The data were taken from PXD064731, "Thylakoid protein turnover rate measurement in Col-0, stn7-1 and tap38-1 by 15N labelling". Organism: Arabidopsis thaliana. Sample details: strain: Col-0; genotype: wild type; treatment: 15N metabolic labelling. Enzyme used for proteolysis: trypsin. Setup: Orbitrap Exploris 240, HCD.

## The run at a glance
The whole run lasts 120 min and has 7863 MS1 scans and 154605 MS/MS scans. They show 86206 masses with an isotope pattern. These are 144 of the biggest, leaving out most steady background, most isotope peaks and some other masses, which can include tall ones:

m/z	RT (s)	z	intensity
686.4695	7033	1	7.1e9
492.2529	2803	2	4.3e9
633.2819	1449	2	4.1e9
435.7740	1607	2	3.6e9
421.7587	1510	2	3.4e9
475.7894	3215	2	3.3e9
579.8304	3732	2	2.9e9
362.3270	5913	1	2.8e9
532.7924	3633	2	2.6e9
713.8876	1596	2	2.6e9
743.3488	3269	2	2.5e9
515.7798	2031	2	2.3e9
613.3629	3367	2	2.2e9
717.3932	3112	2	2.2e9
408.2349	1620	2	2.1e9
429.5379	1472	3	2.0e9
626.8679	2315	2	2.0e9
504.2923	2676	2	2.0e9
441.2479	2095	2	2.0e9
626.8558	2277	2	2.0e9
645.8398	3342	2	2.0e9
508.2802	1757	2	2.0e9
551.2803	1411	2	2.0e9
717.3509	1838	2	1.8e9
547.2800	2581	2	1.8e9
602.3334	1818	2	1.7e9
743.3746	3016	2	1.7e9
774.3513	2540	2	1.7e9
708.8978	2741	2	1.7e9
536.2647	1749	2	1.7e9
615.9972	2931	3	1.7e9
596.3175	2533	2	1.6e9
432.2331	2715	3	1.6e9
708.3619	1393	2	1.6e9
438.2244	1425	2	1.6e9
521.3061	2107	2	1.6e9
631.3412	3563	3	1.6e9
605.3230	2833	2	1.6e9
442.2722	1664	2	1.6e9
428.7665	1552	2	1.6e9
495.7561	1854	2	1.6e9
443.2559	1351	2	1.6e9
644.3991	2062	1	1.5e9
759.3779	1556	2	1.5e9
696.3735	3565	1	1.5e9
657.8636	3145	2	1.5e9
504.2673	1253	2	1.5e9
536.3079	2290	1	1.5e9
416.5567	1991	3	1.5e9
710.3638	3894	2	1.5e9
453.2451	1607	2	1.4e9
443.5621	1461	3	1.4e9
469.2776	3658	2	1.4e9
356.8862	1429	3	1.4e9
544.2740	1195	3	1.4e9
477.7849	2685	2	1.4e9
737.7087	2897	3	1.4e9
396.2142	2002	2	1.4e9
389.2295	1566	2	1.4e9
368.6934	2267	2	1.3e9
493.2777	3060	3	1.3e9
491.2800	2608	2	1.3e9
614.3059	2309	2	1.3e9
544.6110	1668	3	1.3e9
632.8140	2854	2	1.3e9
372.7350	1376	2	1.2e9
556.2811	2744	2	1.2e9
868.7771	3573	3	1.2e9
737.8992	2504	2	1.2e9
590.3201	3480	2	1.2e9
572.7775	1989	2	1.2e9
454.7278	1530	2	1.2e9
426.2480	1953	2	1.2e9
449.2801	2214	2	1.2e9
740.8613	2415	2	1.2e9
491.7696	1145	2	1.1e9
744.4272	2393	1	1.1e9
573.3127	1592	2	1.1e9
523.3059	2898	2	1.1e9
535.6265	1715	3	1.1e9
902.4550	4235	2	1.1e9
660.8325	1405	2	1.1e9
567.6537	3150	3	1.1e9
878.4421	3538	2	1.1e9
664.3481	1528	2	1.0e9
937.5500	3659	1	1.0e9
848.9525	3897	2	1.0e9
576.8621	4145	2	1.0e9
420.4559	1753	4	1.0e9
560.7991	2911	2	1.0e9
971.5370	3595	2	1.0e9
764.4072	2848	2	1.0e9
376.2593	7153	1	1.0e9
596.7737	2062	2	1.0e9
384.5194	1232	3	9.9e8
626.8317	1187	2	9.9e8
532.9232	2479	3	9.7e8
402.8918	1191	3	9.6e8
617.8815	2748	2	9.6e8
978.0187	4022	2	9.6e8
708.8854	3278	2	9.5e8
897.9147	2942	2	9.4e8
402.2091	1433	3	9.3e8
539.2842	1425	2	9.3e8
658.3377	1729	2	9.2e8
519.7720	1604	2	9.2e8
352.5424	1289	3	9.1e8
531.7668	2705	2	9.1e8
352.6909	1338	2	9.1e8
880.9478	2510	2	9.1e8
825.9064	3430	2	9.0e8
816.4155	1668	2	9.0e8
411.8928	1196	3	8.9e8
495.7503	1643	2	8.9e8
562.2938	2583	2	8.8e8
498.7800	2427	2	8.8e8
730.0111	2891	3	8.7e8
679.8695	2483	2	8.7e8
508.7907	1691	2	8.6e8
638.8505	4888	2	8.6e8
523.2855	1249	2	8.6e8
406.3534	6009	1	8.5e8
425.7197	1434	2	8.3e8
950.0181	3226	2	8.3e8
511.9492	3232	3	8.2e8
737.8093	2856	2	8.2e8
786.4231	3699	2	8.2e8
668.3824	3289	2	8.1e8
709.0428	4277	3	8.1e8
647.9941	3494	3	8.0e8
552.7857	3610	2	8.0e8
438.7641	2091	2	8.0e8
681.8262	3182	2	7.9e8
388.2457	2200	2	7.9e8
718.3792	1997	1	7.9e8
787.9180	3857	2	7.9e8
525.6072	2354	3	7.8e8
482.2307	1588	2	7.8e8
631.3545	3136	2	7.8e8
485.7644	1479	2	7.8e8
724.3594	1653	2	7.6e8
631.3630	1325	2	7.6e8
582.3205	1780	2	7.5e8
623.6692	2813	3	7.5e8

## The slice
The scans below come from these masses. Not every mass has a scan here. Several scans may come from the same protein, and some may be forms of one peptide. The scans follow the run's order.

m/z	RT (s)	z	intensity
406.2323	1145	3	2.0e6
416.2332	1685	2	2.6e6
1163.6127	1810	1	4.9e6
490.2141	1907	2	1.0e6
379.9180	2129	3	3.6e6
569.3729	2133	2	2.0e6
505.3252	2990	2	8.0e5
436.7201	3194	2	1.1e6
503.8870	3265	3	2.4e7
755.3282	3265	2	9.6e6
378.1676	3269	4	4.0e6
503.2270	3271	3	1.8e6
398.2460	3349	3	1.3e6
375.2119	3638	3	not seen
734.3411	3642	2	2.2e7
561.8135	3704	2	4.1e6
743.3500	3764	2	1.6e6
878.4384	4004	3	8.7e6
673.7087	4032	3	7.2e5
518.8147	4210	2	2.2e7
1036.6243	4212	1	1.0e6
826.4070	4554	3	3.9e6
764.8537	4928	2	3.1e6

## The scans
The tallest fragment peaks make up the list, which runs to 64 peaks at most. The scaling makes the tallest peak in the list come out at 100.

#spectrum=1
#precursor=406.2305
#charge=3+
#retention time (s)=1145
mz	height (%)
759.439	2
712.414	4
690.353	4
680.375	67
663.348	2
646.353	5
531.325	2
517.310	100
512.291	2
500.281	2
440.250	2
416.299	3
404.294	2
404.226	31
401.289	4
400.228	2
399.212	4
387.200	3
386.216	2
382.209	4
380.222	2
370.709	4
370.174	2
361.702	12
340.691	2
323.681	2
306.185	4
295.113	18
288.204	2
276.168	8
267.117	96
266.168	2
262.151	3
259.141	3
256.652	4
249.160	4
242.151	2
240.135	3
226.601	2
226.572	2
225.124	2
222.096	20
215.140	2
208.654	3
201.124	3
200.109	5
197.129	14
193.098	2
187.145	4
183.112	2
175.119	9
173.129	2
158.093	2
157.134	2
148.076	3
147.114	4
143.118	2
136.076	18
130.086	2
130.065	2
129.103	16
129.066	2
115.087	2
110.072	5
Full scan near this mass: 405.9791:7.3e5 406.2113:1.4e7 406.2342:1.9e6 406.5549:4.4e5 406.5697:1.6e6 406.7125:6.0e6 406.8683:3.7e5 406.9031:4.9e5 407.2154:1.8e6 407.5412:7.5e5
Ions assigned: y1 (147.114), y3 (416.299), y3++ (208.654), y4 (531.325), y4++ (266.168), y5 (646.353), y5++ (323.681), y6 (759.439), y6++ (380.222), y1-H2O (129.103), y1-NH3 (130.086), b2-H2O (240.135), b4-H2O (440.250), precursor-H2O+++ (400.228)
Proposed sequence: EKVTIDDLRK - 0.90

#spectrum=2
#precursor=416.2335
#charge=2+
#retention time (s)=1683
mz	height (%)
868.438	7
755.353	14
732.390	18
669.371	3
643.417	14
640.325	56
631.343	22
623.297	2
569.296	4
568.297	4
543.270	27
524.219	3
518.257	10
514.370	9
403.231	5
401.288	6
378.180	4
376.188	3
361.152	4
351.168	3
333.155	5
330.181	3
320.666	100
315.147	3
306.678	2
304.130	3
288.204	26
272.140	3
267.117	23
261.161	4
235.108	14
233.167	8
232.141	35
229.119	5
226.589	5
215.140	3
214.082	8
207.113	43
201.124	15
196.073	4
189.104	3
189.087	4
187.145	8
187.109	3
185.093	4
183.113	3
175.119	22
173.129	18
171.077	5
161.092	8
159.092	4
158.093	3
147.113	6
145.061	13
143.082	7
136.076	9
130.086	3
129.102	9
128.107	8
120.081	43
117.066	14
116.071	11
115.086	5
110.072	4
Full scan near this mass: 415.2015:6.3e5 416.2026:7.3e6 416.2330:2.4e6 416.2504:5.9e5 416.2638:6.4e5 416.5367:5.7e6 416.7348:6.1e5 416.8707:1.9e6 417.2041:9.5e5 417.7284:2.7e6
Ions assigned: y1 (175.119), y2 (288.204), y3 (403.231), y4 (518.257), y5 (631.343), y6 (732.390), b2 (201.124), y1-NH3 (158.093), b2-H2O (183.113), a2 (173.129)
Proposed sequence: VTIDDLR - 0.99

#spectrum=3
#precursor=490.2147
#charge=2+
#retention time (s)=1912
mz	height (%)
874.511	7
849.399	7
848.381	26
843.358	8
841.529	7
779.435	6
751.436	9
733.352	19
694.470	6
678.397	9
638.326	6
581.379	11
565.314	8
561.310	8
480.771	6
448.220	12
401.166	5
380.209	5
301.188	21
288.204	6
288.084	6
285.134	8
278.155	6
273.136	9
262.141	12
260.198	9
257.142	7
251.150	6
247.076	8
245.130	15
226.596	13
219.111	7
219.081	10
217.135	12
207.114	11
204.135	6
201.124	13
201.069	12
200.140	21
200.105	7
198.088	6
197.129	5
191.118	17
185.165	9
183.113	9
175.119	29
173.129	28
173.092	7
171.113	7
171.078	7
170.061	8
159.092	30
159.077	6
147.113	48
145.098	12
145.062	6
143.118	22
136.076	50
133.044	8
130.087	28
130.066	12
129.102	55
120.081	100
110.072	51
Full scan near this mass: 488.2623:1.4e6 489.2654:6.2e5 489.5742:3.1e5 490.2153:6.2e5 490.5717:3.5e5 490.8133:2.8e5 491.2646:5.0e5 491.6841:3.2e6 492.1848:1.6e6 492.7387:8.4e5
Ions assigned: y1 (147.113), y2 (262.141), y3 (448.220), y4 (561.310), y6 (733.352), y7 (848.381), b2 (247.076), y1-H2O (129.102), y1-NH3 (130.087), a2 (219.081), internal-DGD (288.084), internal-DGDL (401.166), immonium W (159.092)
Proposed sequence: MDGDLWDK - 0.99

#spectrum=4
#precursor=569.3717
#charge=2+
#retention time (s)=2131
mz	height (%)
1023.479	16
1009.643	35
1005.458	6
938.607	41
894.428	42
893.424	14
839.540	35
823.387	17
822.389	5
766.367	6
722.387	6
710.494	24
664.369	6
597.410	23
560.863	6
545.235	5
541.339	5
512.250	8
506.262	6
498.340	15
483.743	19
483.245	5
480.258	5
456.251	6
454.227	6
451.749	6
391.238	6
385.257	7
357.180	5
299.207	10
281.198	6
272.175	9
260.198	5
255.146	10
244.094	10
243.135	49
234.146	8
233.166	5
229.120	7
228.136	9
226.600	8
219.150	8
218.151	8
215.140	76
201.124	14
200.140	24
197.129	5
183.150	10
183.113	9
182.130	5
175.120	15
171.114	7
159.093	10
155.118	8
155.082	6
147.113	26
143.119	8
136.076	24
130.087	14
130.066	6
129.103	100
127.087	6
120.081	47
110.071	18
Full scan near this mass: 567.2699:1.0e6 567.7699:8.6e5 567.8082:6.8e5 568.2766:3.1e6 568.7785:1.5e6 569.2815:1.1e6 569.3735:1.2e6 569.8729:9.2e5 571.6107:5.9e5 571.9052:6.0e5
Ions assigned: y1 (175.120), y2 (272.175), y3 (385.257), y4 (498.340), y5 (597.410), y6 (710.494), y7 (839.540), y8 (938.607), y9 (1009.643), b2 (200.140), b3 (299.207), b5 (541.339), y2-NH3 (255.146), b2-H2O (182.130), b2-NH3 (183.113), b3-H2O (281.198), precursor-NH3++ (560.863)
Proposed sequence: KAVELVILPR - 0.99

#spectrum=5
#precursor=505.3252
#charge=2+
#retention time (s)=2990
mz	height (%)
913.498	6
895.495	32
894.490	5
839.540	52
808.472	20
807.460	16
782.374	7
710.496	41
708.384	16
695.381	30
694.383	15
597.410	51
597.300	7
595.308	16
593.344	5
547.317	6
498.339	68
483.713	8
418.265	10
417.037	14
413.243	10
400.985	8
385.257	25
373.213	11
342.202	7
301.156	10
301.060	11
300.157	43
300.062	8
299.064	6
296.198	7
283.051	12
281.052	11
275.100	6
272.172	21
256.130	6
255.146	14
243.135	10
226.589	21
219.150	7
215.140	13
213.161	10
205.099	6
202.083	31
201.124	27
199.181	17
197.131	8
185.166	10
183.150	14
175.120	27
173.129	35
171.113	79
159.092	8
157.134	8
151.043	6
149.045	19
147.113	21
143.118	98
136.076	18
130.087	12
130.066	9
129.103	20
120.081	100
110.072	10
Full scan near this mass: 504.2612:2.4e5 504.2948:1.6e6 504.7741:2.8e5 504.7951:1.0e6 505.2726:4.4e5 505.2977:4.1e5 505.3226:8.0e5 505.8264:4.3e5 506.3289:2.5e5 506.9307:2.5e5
Relative to scan 4, the neutral mass is about 128.09 Da lighter. Recurring here: scan 4's y1, y2, y3, y4, y5, y6 and y7. Shifted by that mass: that scan's b3 to 171.113 (b2 here), b5 to 413.243 (b4 here).
Ions assigned: y1 (175.120), y2 (272.172), y3 (385.257), y4 (498.339), y5 (597.410), y6 (710.496), y7 (839.540), b2 (171.113), b3 (300.157), b4 (413.243), y2-NH3 (255.146), a2 (143.118), internal-LV-CO (185.166), internal-LV (213.161), internal-EL-CO (215.140), internal-EL (243.135), internal-VEL (342.202)
Proposed sequence: AVELVILPR - 0.98

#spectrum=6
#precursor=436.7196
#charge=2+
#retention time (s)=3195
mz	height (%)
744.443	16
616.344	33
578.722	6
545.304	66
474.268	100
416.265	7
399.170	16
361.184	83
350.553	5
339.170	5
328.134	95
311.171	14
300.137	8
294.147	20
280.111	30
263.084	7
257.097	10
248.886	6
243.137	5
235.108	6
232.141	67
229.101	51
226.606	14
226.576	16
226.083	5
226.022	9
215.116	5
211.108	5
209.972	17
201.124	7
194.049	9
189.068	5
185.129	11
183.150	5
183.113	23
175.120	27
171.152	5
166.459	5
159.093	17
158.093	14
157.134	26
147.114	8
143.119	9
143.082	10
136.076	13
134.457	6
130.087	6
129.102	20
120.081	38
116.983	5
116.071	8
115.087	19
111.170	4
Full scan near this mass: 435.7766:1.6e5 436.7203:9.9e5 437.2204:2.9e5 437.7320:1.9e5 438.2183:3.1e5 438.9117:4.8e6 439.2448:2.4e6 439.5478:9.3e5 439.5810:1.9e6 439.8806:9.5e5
Ions assigned: y1 (175.120), y2 (232.141), y3 (361.184), y4 (474.268), y5 (545.304), y6 (616.344), b2 (257.097), b3 (328.134), b4 (399.170), y1-NH3 (158.093), y2-NH3 (215.116), a2 (229.101), a3 (300.137), internal-AA-CO (115.087), internal-AA (143.082), internal-LA-CO (157.134), internal-LA (185.129)
Proposed sequence: C(+39.99)LAAIEGR - 0.75

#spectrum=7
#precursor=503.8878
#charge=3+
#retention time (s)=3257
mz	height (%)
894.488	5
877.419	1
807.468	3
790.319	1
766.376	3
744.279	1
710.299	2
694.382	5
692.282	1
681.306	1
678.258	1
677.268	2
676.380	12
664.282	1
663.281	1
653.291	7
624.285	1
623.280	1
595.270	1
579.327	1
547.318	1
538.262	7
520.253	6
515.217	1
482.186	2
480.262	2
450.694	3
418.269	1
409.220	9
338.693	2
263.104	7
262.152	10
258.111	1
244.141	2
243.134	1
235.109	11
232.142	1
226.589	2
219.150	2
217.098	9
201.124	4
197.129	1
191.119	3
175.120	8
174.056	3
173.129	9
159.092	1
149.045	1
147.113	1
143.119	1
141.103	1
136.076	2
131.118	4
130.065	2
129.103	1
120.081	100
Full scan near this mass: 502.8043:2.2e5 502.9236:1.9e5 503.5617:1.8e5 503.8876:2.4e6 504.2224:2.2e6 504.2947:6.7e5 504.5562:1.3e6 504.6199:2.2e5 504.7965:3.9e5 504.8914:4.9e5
Ions assigned: y1 (175.120), y2 (262.152), y3 (409.220), y4 (538.262), y5 (653.291), y6 (766.376), y10++ (624.285), b2 (263.104), b6 (744.279), y2-H2O (244.141), y4-H2O (520.253), y8-H2O++ (515.217), a2 (235.109), internal-SL-CO (173.129), internal-SL (201.124), internal-SLE(+23.96)Q (482.186), immonium F (120.081)
Proposed sequence: FDSLEQLDEFSR plus an aluminium ion in place of three protons (+23.958 Da), site not determined - 0.90

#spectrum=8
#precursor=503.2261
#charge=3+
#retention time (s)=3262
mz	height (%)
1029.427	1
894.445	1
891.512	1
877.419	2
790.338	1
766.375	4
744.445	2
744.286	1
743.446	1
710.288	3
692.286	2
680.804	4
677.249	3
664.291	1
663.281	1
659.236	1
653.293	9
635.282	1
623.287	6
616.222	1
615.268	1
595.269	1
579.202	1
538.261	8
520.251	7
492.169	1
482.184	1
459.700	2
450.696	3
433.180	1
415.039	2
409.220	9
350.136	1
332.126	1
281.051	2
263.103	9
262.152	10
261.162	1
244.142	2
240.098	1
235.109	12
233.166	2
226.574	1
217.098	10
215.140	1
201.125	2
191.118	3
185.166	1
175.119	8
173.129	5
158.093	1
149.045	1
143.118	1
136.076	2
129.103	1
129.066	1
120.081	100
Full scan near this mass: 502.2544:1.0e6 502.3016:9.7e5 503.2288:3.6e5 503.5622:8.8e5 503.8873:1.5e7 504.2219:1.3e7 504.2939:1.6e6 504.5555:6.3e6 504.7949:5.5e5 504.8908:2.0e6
Relative to scan 7, this peptide measures about 1.99 Da lighter. Shared peaks include that scan's b2, y1, y2, y3, y4, y5 and y6. Shifted by that mass, divided by the ion's charge: that scan's y10++ to 623.287.
Ions assigned: y1 (175.119), y2 (262.152), y3 (409.220), y4 (538.261), y5 (653.293), y6 (766.375), y10++ (623.287), y11++ (680.804), b2 (263.103), b3 (350.136), y1-NH3 (158.093), y2-H2O (244.142), y4-H2O (520.251), y5-H2O (635.282), b3-H2O (332.126), a2 (235.109), internal-SL-CO (173.129), internal-SL (201.125), immonium F (120.081)
Proposed sequence: FDSLEQLDEFSR with a sodium ion in place of a proton (+21.982 Da) (unlocalised) - 0.90

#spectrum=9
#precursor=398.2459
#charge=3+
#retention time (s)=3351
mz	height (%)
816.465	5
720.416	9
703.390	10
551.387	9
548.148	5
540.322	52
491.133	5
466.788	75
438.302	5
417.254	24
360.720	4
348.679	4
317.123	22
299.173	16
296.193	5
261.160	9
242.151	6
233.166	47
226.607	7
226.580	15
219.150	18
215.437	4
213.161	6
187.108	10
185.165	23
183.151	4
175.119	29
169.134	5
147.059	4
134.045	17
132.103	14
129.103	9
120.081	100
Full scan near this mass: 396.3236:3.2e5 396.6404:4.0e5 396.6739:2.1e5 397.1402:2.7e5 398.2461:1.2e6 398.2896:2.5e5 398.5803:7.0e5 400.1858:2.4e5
Ions assigned: y1 (175.119), y4++ (296.193), y5 (720.416), y6++ (417.254), y7++ (466.788), y8++ (540.322), b2 (261.160), y5-NH3 (703.390), a2 (233.166), internal-VI-CO (185.165), internal-VI (213.161), immonium F (120.081)
Proposed sequence: LFVIEIFRR - 0.98

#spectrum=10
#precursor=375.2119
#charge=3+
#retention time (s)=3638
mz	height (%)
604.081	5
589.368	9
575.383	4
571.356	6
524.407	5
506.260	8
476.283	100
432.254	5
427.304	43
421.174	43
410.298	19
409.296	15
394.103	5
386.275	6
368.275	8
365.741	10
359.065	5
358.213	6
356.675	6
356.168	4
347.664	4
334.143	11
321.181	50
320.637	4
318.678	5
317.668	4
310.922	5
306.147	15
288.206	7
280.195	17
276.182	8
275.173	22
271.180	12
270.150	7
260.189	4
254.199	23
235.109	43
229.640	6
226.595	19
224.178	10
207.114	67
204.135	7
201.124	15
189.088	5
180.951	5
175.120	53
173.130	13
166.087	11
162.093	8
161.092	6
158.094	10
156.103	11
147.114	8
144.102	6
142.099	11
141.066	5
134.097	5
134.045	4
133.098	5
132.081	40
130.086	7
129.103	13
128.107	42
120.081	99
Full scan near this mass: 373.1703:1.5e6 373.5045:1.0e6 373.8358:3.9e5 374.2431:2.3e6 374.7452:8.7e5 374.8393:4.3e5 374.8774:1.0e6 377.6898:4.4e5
Ions assigned: y1 (175.120), y2 (288.206), y4 (476.283), y5 (589.368), b2 (235.109), b3 (306.147), b4 (421.174), y1-NH3 (158.094), y2-NH3 (271.180), y3-NH3 (358.213), y4-H2O++ (229.640), y5-H2O (571.356), a2 (207.114), internal-TS-CO (161.092), internal-SI-CO (173.130), internal-TS (189.088), internal-SI (201.124), internal-FAD (334.143), immonium F (120.081)
Proposed sequence: SFADIITSIR as its M+1 isotope - 0.99

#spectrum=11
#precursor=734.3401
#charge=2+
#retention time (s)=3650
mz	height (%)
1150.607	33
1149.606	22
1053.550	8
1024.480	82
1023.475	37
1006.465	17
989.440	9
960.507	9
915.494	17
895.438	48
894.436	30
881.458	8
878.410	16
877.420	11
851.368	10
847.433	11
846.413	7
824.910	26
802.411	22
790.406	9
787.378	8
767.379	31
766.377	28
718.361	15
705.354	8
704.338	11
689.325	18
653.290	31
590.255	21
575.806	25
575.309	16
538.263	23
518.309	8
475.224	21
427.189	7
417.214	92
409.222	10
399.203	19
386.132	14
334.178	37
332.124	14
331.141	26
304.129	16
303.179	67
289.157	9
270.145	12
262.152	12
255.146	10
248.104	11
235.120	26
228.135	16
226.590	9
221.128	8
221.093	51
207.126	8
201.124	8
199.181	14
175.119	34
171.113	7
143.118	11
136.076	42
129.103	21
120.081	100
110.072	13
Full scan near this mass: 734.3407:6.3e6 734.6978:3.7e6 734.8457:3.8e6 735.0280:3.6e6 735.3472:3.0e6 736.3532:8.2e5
Against scan 8, the neutral mass is about 39.99 Da lighter. Shared peaks include scan 8's y1, y2, y3, y4, y5 and y6.
Ions assigned: y1 (175.119), y2 (262.152), y3 (409.222), y4 (538.263), y5 (653.290), y6 (766.377), y7 (894.436), y8 (1023.475), b3 (332.124), y7-NH3 (877.420), a3 (304.129), immonium F (120.081)
Proposed sequence: FD(-18.01)SLEQLDEFSR - 0.75 or FDS(-18.01)LEQLDEFSR - 0.15
Too few site-determining ions to place the modification firmly.

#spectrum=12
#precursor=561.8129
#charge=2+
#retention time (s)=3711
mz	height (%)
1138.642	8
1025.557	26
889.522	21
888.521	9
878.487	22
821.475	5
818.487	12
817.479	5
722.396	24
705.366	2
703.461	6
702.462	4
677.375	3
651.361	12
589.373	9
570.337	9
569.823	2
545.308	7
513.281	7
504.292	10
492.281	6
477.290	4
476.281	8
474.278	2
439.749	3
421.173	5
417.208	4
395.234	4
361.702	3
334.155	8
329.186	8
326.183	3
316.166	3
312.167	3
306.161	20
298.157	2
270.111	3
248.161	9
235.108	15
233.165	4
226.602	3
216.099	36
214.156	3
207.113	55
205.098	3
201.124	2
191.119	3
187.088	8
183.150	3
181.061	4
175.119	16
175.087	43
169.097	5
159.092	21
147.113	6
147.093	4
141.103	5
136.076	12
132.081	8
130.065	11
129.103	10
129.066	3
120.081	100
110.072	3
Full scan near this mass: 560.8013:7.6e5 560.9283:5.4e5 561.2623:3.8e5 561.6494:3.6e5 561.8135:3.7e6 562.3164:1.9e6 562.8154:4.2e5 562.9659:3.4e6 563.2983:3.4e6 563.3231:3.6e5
Ions assigned: y1 (175.119), y4 (476.281), y5 (589.373), y6 (702.462), y7 (817.479), y8 (888.521), b2 (235.108), b4 (421.173), a2 (207.113), immonium F (120.081)
Proposed sequence: SFADIITSIR - 0.99

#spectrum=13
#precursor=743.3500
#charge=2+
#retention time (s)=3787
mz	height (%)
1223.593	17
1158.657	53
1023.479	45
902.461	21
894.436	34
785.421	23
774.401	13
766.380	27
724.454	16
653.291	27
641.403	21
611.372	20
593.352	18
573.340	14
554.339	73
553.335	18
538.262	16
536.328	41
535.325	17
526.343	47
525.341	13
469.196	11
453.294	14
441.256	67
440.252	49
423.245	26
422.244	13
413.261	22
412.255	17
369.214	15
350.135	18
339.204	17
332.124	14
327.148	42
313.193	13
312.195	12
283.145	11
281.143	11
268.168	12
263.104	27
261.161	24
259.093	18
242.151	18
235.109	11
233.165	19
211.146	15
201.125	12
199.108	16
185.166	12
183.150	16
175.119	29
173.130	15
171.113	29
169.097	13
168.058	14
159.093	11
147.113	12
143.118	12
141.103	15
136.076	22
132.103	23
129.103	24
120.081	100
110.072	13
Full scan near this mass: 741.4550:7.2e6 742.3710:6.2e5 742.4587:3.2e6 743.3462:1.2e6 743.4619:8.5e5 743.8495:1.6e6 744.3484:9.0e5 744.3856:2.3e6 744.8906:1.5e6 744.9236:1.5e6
Against scan 8, this peptide measures about 21.97 Da lighter. Recurring here: that scan's b2, b3, y1, y4, y5 and y6.
Ions assigned: y1 (175.119), y4 (538.262), y5 (653.291), y6 (766.380), y7 (894.436), y8 (1023.479), y10 (1223.593), b2 (263.104), b3 (350.135), b3-H2O (332.124), a2 (235.109), immonium F (120.081)
Proposed sequence: FDSLEQLDEFSR - 0.99

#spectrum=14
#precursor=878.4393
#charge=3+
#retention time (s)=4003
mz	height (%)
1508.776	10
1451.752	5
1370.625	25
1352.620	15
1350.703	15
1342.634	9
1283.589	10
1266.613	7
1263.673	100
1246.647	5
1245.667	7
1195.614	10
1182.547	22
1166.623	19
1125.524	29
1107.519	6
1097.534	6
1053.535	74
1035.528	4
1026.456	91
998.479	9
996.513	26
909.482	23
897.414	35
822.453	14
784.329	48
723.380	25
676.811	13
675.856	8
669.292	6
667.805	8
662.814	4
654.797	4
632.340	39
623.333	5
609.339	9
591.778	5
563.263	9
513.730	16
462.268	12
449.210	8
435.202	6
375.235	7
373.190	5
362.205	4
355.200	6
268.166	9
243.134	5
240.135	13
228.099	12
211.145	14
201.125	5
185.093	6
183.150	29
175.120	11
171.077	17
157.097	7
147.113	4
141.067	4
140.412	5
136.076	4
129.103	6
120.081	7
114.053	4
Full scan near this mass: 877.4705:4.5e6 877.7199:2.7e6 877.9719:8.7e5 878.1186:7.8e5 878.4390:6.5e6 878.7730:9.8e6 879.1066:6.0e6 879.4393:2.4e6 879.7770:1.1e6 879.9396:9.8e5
Ions assigned: y1 (175.120), y3 (375.235), y4 (462.268), y5 (609.339), y6 (723.380), y7 (822.453), y8 (909.482), y9 (996.513), y10 (1053.535), y11 (1166.623), y12 (1263.673), y12++ (632.340), y13 (1350.703), y13++ (675.856), y14 (1451.752), y15 (1508.776), b3 (435.202), b6 (784.329), b7 (897.414), b7++ (449.210), b8 (1026.456), b8++ (513.730), b9 (1125.524), b9++ (563.263), b10 (1182.547), b10++ (591.778), b11 (1283.589), b12 (1370.625), y10-H2O (1035.528), y12-H2O (1245.667), y12-NH3 (1246.647), y12-H2O++ (623.333), b9-H2O (1107.519), b12-H2O (1352.620), b12-H2O++ (676.811), a9 (1097.534), a12 (1342.634), internal-VG-CO (129.103), internal-VG (157.097), internal-PL-CO (183.150), internal-SP (185.093), internal-SL (201.125), internal-PL (211.145), internal-IE (243.134), internal-PLG (268.166), internal-SPLG (355.200), immonium F (120.081), immonium Y (136.076)
Proposed sequence: RYDSFDIEVGTSPLGSSVNFSSLR - 0.99

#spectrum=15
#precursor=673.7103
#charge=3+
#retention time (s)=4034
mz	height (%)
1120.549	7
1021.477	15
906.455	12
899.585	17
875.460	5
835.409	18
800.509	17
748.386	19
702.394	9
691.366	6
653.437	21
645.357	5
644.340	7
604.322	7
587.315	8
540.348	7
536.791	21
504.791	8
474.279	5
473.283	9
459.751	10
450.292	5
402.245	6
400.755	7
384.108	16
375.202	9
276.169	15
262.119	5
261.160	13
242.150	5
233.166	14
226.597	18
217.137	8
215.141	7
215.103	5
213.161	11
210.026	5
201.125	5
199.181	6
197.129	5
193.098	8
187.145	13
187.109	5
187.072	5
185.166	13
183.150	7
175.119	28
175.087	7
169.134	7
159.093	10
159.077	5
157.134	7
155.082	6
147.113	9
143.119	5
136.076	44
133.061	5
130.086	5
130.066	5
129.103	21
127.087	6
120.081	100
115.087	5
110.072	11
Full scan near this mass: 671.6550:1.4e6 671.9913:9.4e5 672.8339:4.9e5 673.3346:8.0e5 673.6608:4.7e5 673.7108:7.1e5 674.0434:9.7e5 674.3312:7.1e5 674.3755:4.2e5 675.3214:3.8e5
Ions assigned: y1 (175.119), y3 (402.245), y4 (473.283), y5 (604.322), y6 (691.366), y7 (748.386), y8 (835.409), y9 (906.455), y10 (1021.477), y11 (1120.549), b6 (540.348), b7 (653.437), b8 (800.509), b8++ (400.755), b9 (899.585), b9++ (450.292), b3-H2O++ (120.081), internal-AS (159.077), internal-LV-CO (185.166), internal-DA (187.072), internal-VD-CO (187.109), internal-LV (213.161), internal-VD (215.103), internal-IF-CO (233.166), internal-GAL (242.150), internal-IF (261.160)
Proposed sequence: KAGALVIFVVDASGSMALNR - 0.99

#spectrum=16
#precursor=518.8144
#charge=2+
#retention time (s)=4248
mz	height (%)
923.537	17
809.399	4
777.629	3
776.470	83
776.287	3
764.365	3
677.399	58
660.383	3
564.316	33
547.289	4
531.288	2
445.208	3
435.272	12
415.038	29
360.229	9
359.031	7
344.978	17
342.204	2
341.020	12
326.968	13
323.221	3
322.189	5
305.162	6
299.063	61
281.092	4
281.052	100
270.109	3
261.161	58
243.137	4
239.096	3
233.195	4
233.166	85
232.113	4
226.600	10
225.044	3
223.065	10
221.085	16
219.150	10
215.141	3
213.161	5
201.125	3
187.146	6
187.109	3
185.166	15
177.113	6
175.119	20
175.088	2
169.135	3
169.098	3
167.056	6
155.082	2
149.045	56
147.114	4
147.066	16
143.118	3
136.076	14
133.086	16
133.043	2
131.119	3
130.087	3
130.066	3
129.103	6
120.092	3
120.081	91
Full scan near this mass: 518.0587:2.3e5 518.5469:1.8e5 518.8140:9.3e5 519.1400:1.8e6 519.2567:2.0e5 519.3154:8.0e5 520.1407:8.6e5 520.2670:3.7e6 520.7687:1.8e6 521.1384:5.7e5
Relative to scan 9, the neutral mass is about 156.10 Da lighter. The peaks in common include that scan's b2 and y1. Moved by the same mass: scan 9's y5 to 564.316 (y4 here).
Ions assigned: y1 (175.119), y2 (322.189), y3 (435.272), y4 (564.316), y5 (677.399), y6 (776.470), y7 (923.537), b2 (261.161), b3 (360.229), y2-NH3 (305.162), y4-NH3 (547.289), a2 (233.166), internal-VI-CO (185.166), internal-VI (213.161), internal-IE-CO (215.141), internal-IE (243.137), internal-VIE (342.204), immonium F (120.081)
Proposed sequence: LFVIEIFR - 0.99

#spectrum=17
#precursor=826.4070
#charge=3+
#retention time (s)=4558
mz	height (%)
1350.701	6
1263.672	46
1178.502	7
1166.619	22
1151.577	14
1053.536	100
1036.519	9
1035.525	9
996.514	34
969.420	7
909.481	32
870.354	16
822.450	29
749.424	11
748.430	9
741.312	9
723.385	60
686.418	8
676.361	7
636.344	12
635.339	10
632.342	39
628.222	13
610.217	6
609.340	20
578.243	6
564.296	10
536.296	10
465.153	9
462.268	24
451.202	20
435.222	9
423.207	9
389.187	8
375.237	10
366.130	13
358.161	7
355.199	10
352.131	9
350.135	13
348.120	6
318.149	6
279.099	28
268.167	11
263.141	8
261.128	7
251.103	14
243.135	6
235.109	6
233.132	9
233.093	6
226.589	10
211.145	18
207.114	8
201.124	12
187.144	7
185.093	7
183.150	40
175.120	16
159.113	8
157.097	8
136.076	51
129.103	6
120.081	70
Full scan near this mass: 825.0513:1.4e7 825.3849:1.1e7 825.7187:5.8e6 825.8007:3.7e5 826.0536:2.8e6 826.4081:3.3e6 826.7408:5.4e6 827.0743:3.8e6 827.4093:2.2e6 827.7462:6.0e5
Compared with scan 14, this peptide measures about 156.10 Da lighter. The peaks in common include scan 14's y7, y8, y9, y10, y11, y12, y12++ and y13. Moved by the same mass: that scan's b3 to 279.099 (b2 here), b6 to 628.222 (b5 here), b7 to 741.312 (b6 here), b8 to 870.354 (b7 here), b9 to 969.420 (b8 here).
Ions assigned: y1 (175.120), y3 (375.237), y4 (462.268), y5 (609.340), y6 (723.385), y7 (822.450), y8 (909.481), y9 (996.514), y10 (1053.536), y11 (1166.619), y12 (1263.672), y12++ (632.342), y13 (1350.701), b2 (279.099), b3 (366.130), b5 (628.222), b6 (741.312), b7 (870.354), b8 (969.420), y10-H2O (1035.525), b3-H2O (348.120), b5-H2O (610.217), a2 (251.103), internal-VG-CO (129.103), internal-VG (157.097), internal-PL-CO (183.150), internal-SP (185.093), internal-SL (201.124), internal-SF-CO (207.114), internal-PL (211.145), internal-SF (235.109), internal-IE (243.135), internal-PLG (268.167), internal-DSF (350.135), internal-SPLG (355.199), internal-DIE (358.161), internal-FSSL (435.222), immonium F (120.081), immonium Y (136.076)
Proposed sequence: YDSFDIEVGTSPLGSSVNFSSLR - 0.99

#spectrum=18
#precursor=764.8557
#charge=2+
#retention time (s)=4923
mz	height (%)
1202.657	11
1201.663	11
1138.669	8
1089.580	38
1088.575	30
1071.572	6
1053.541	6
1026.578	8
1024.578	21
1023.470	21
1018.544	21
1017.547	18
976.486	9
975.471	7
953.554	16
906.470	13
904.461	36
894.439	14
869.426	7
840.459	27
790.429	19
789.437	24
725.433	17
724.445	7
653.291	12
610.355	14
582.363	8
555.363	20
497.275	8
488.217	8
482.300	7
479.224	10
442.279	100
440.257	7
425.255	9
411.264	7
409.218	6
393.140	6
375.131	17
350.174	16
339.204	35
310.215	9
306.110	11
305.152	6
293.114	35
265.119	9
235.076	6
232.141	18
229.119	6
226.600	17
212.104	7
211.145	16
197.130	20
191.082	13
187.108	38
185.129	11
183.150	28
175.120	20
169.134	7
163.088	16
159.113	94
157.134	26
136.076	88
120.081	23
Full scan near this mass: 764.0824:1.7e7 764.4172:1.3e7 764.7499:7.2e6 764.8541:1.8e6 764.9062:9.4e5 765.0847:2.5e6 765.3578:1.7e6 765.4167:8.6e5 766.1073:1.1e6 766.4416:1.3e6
Ions assigned: y1 (175.120), y3 (409.218), y5 (653.291), y7 (894.439), y8 (1023.470), b1 (191.082), b2 (306.110), b3 (393.140), b3-H2O (375.131), b4-H2O (488.217), a1 (163.088), immonium F (120.081)
Proposed sequence: (+43.01)-FDSLEQLDEFSR - 0.40

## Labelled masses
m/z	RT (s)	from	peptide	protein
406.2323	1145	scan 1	EKVTIDDLRK	CHLD
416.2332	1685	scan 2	VTIDDLR	CHLD
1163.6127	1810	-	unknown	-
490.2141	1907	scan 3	MDGDLWDK	CHC2
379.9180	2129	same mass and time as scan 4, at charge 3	KAVELVILPR	CHLD
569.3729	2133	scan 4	KAVELVILPR	CHLD
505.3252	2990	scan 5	AVELVILPR	CHLD
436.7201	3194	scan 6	C(+39.99)LAAIEGR (uncertain)	CHLD, if the peptide is right
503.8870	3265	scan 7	FDSLEQLDEFSR, carrying an aluminium ion in place of three protons (+23.958 Da) at an undetermined site	psbE
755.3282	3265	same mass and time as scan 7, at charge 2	FDSLEQLDEFSR plus an aluminium ion in place of three protons (+23.958 Da), site not determined	psbE
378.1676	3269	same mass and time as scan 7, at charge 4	FDSLEQLDEFSR, carrying an aluminium ion in place of three protons (+23.958 Da) at an undetermined site	psbE
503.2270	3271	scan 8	FDSLEQLDEFSR + a sodium ion in place of a proton (+21.982 Da) (site open)	psbE
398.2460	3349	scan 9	LFVIEIFRR	CYP74A
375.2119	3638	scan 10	SFADIITSIR as its M+1 isotope	psbE
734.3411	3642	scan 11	FD(-18.01)SLEQLDEFSR (site uncertain)	psbE
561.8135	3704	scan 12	SFADIITSIR	psbE
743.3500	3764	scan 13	FDSLEQLDEFSR	psbE
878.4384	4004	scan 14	RYDSFDIEVGTSPLGSSVNFSSLR	CYP74A
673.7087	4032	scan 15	KAGALVIFVVDASGSMALNR	CHLD
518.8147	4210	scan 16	LFVIEIFR	CYP74A
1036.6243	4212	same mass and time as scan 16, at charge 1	LFVIEIFR	CYP74A
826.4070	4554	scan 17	YDSFDIEVGTSPLGSSVNFSSLR	CYP74A
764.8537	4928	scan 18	(+43.01)-FDSLEQLDEFSR (only a guess)	psbE, if the peptide is right

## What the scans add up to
- Scans 1, 2, 4, 5 and 15: 5 peptides of Magnesium-chelatase subunit ChlD, chloroplastic (CHLD, Q9SJE1). These scans cover residues 379-397 and 554-573 of its 760 residues. Scan 6 may belong here too.
- Scans 7, 8, 10, 11, 12 and 13: 2 peptides of Cytochrome b559 subunit alpha (psbE, P56779). These scans cover residues 9-18 and 70-81 of its 83 residues. Scan 18 may belong here too.
- Scans 9, 14, 16 and 17: 4 peptides of Allene oxide synthase, chloroplastic (CYP74A, Q96242). These scans cover residues 483-514 of its 518 residues.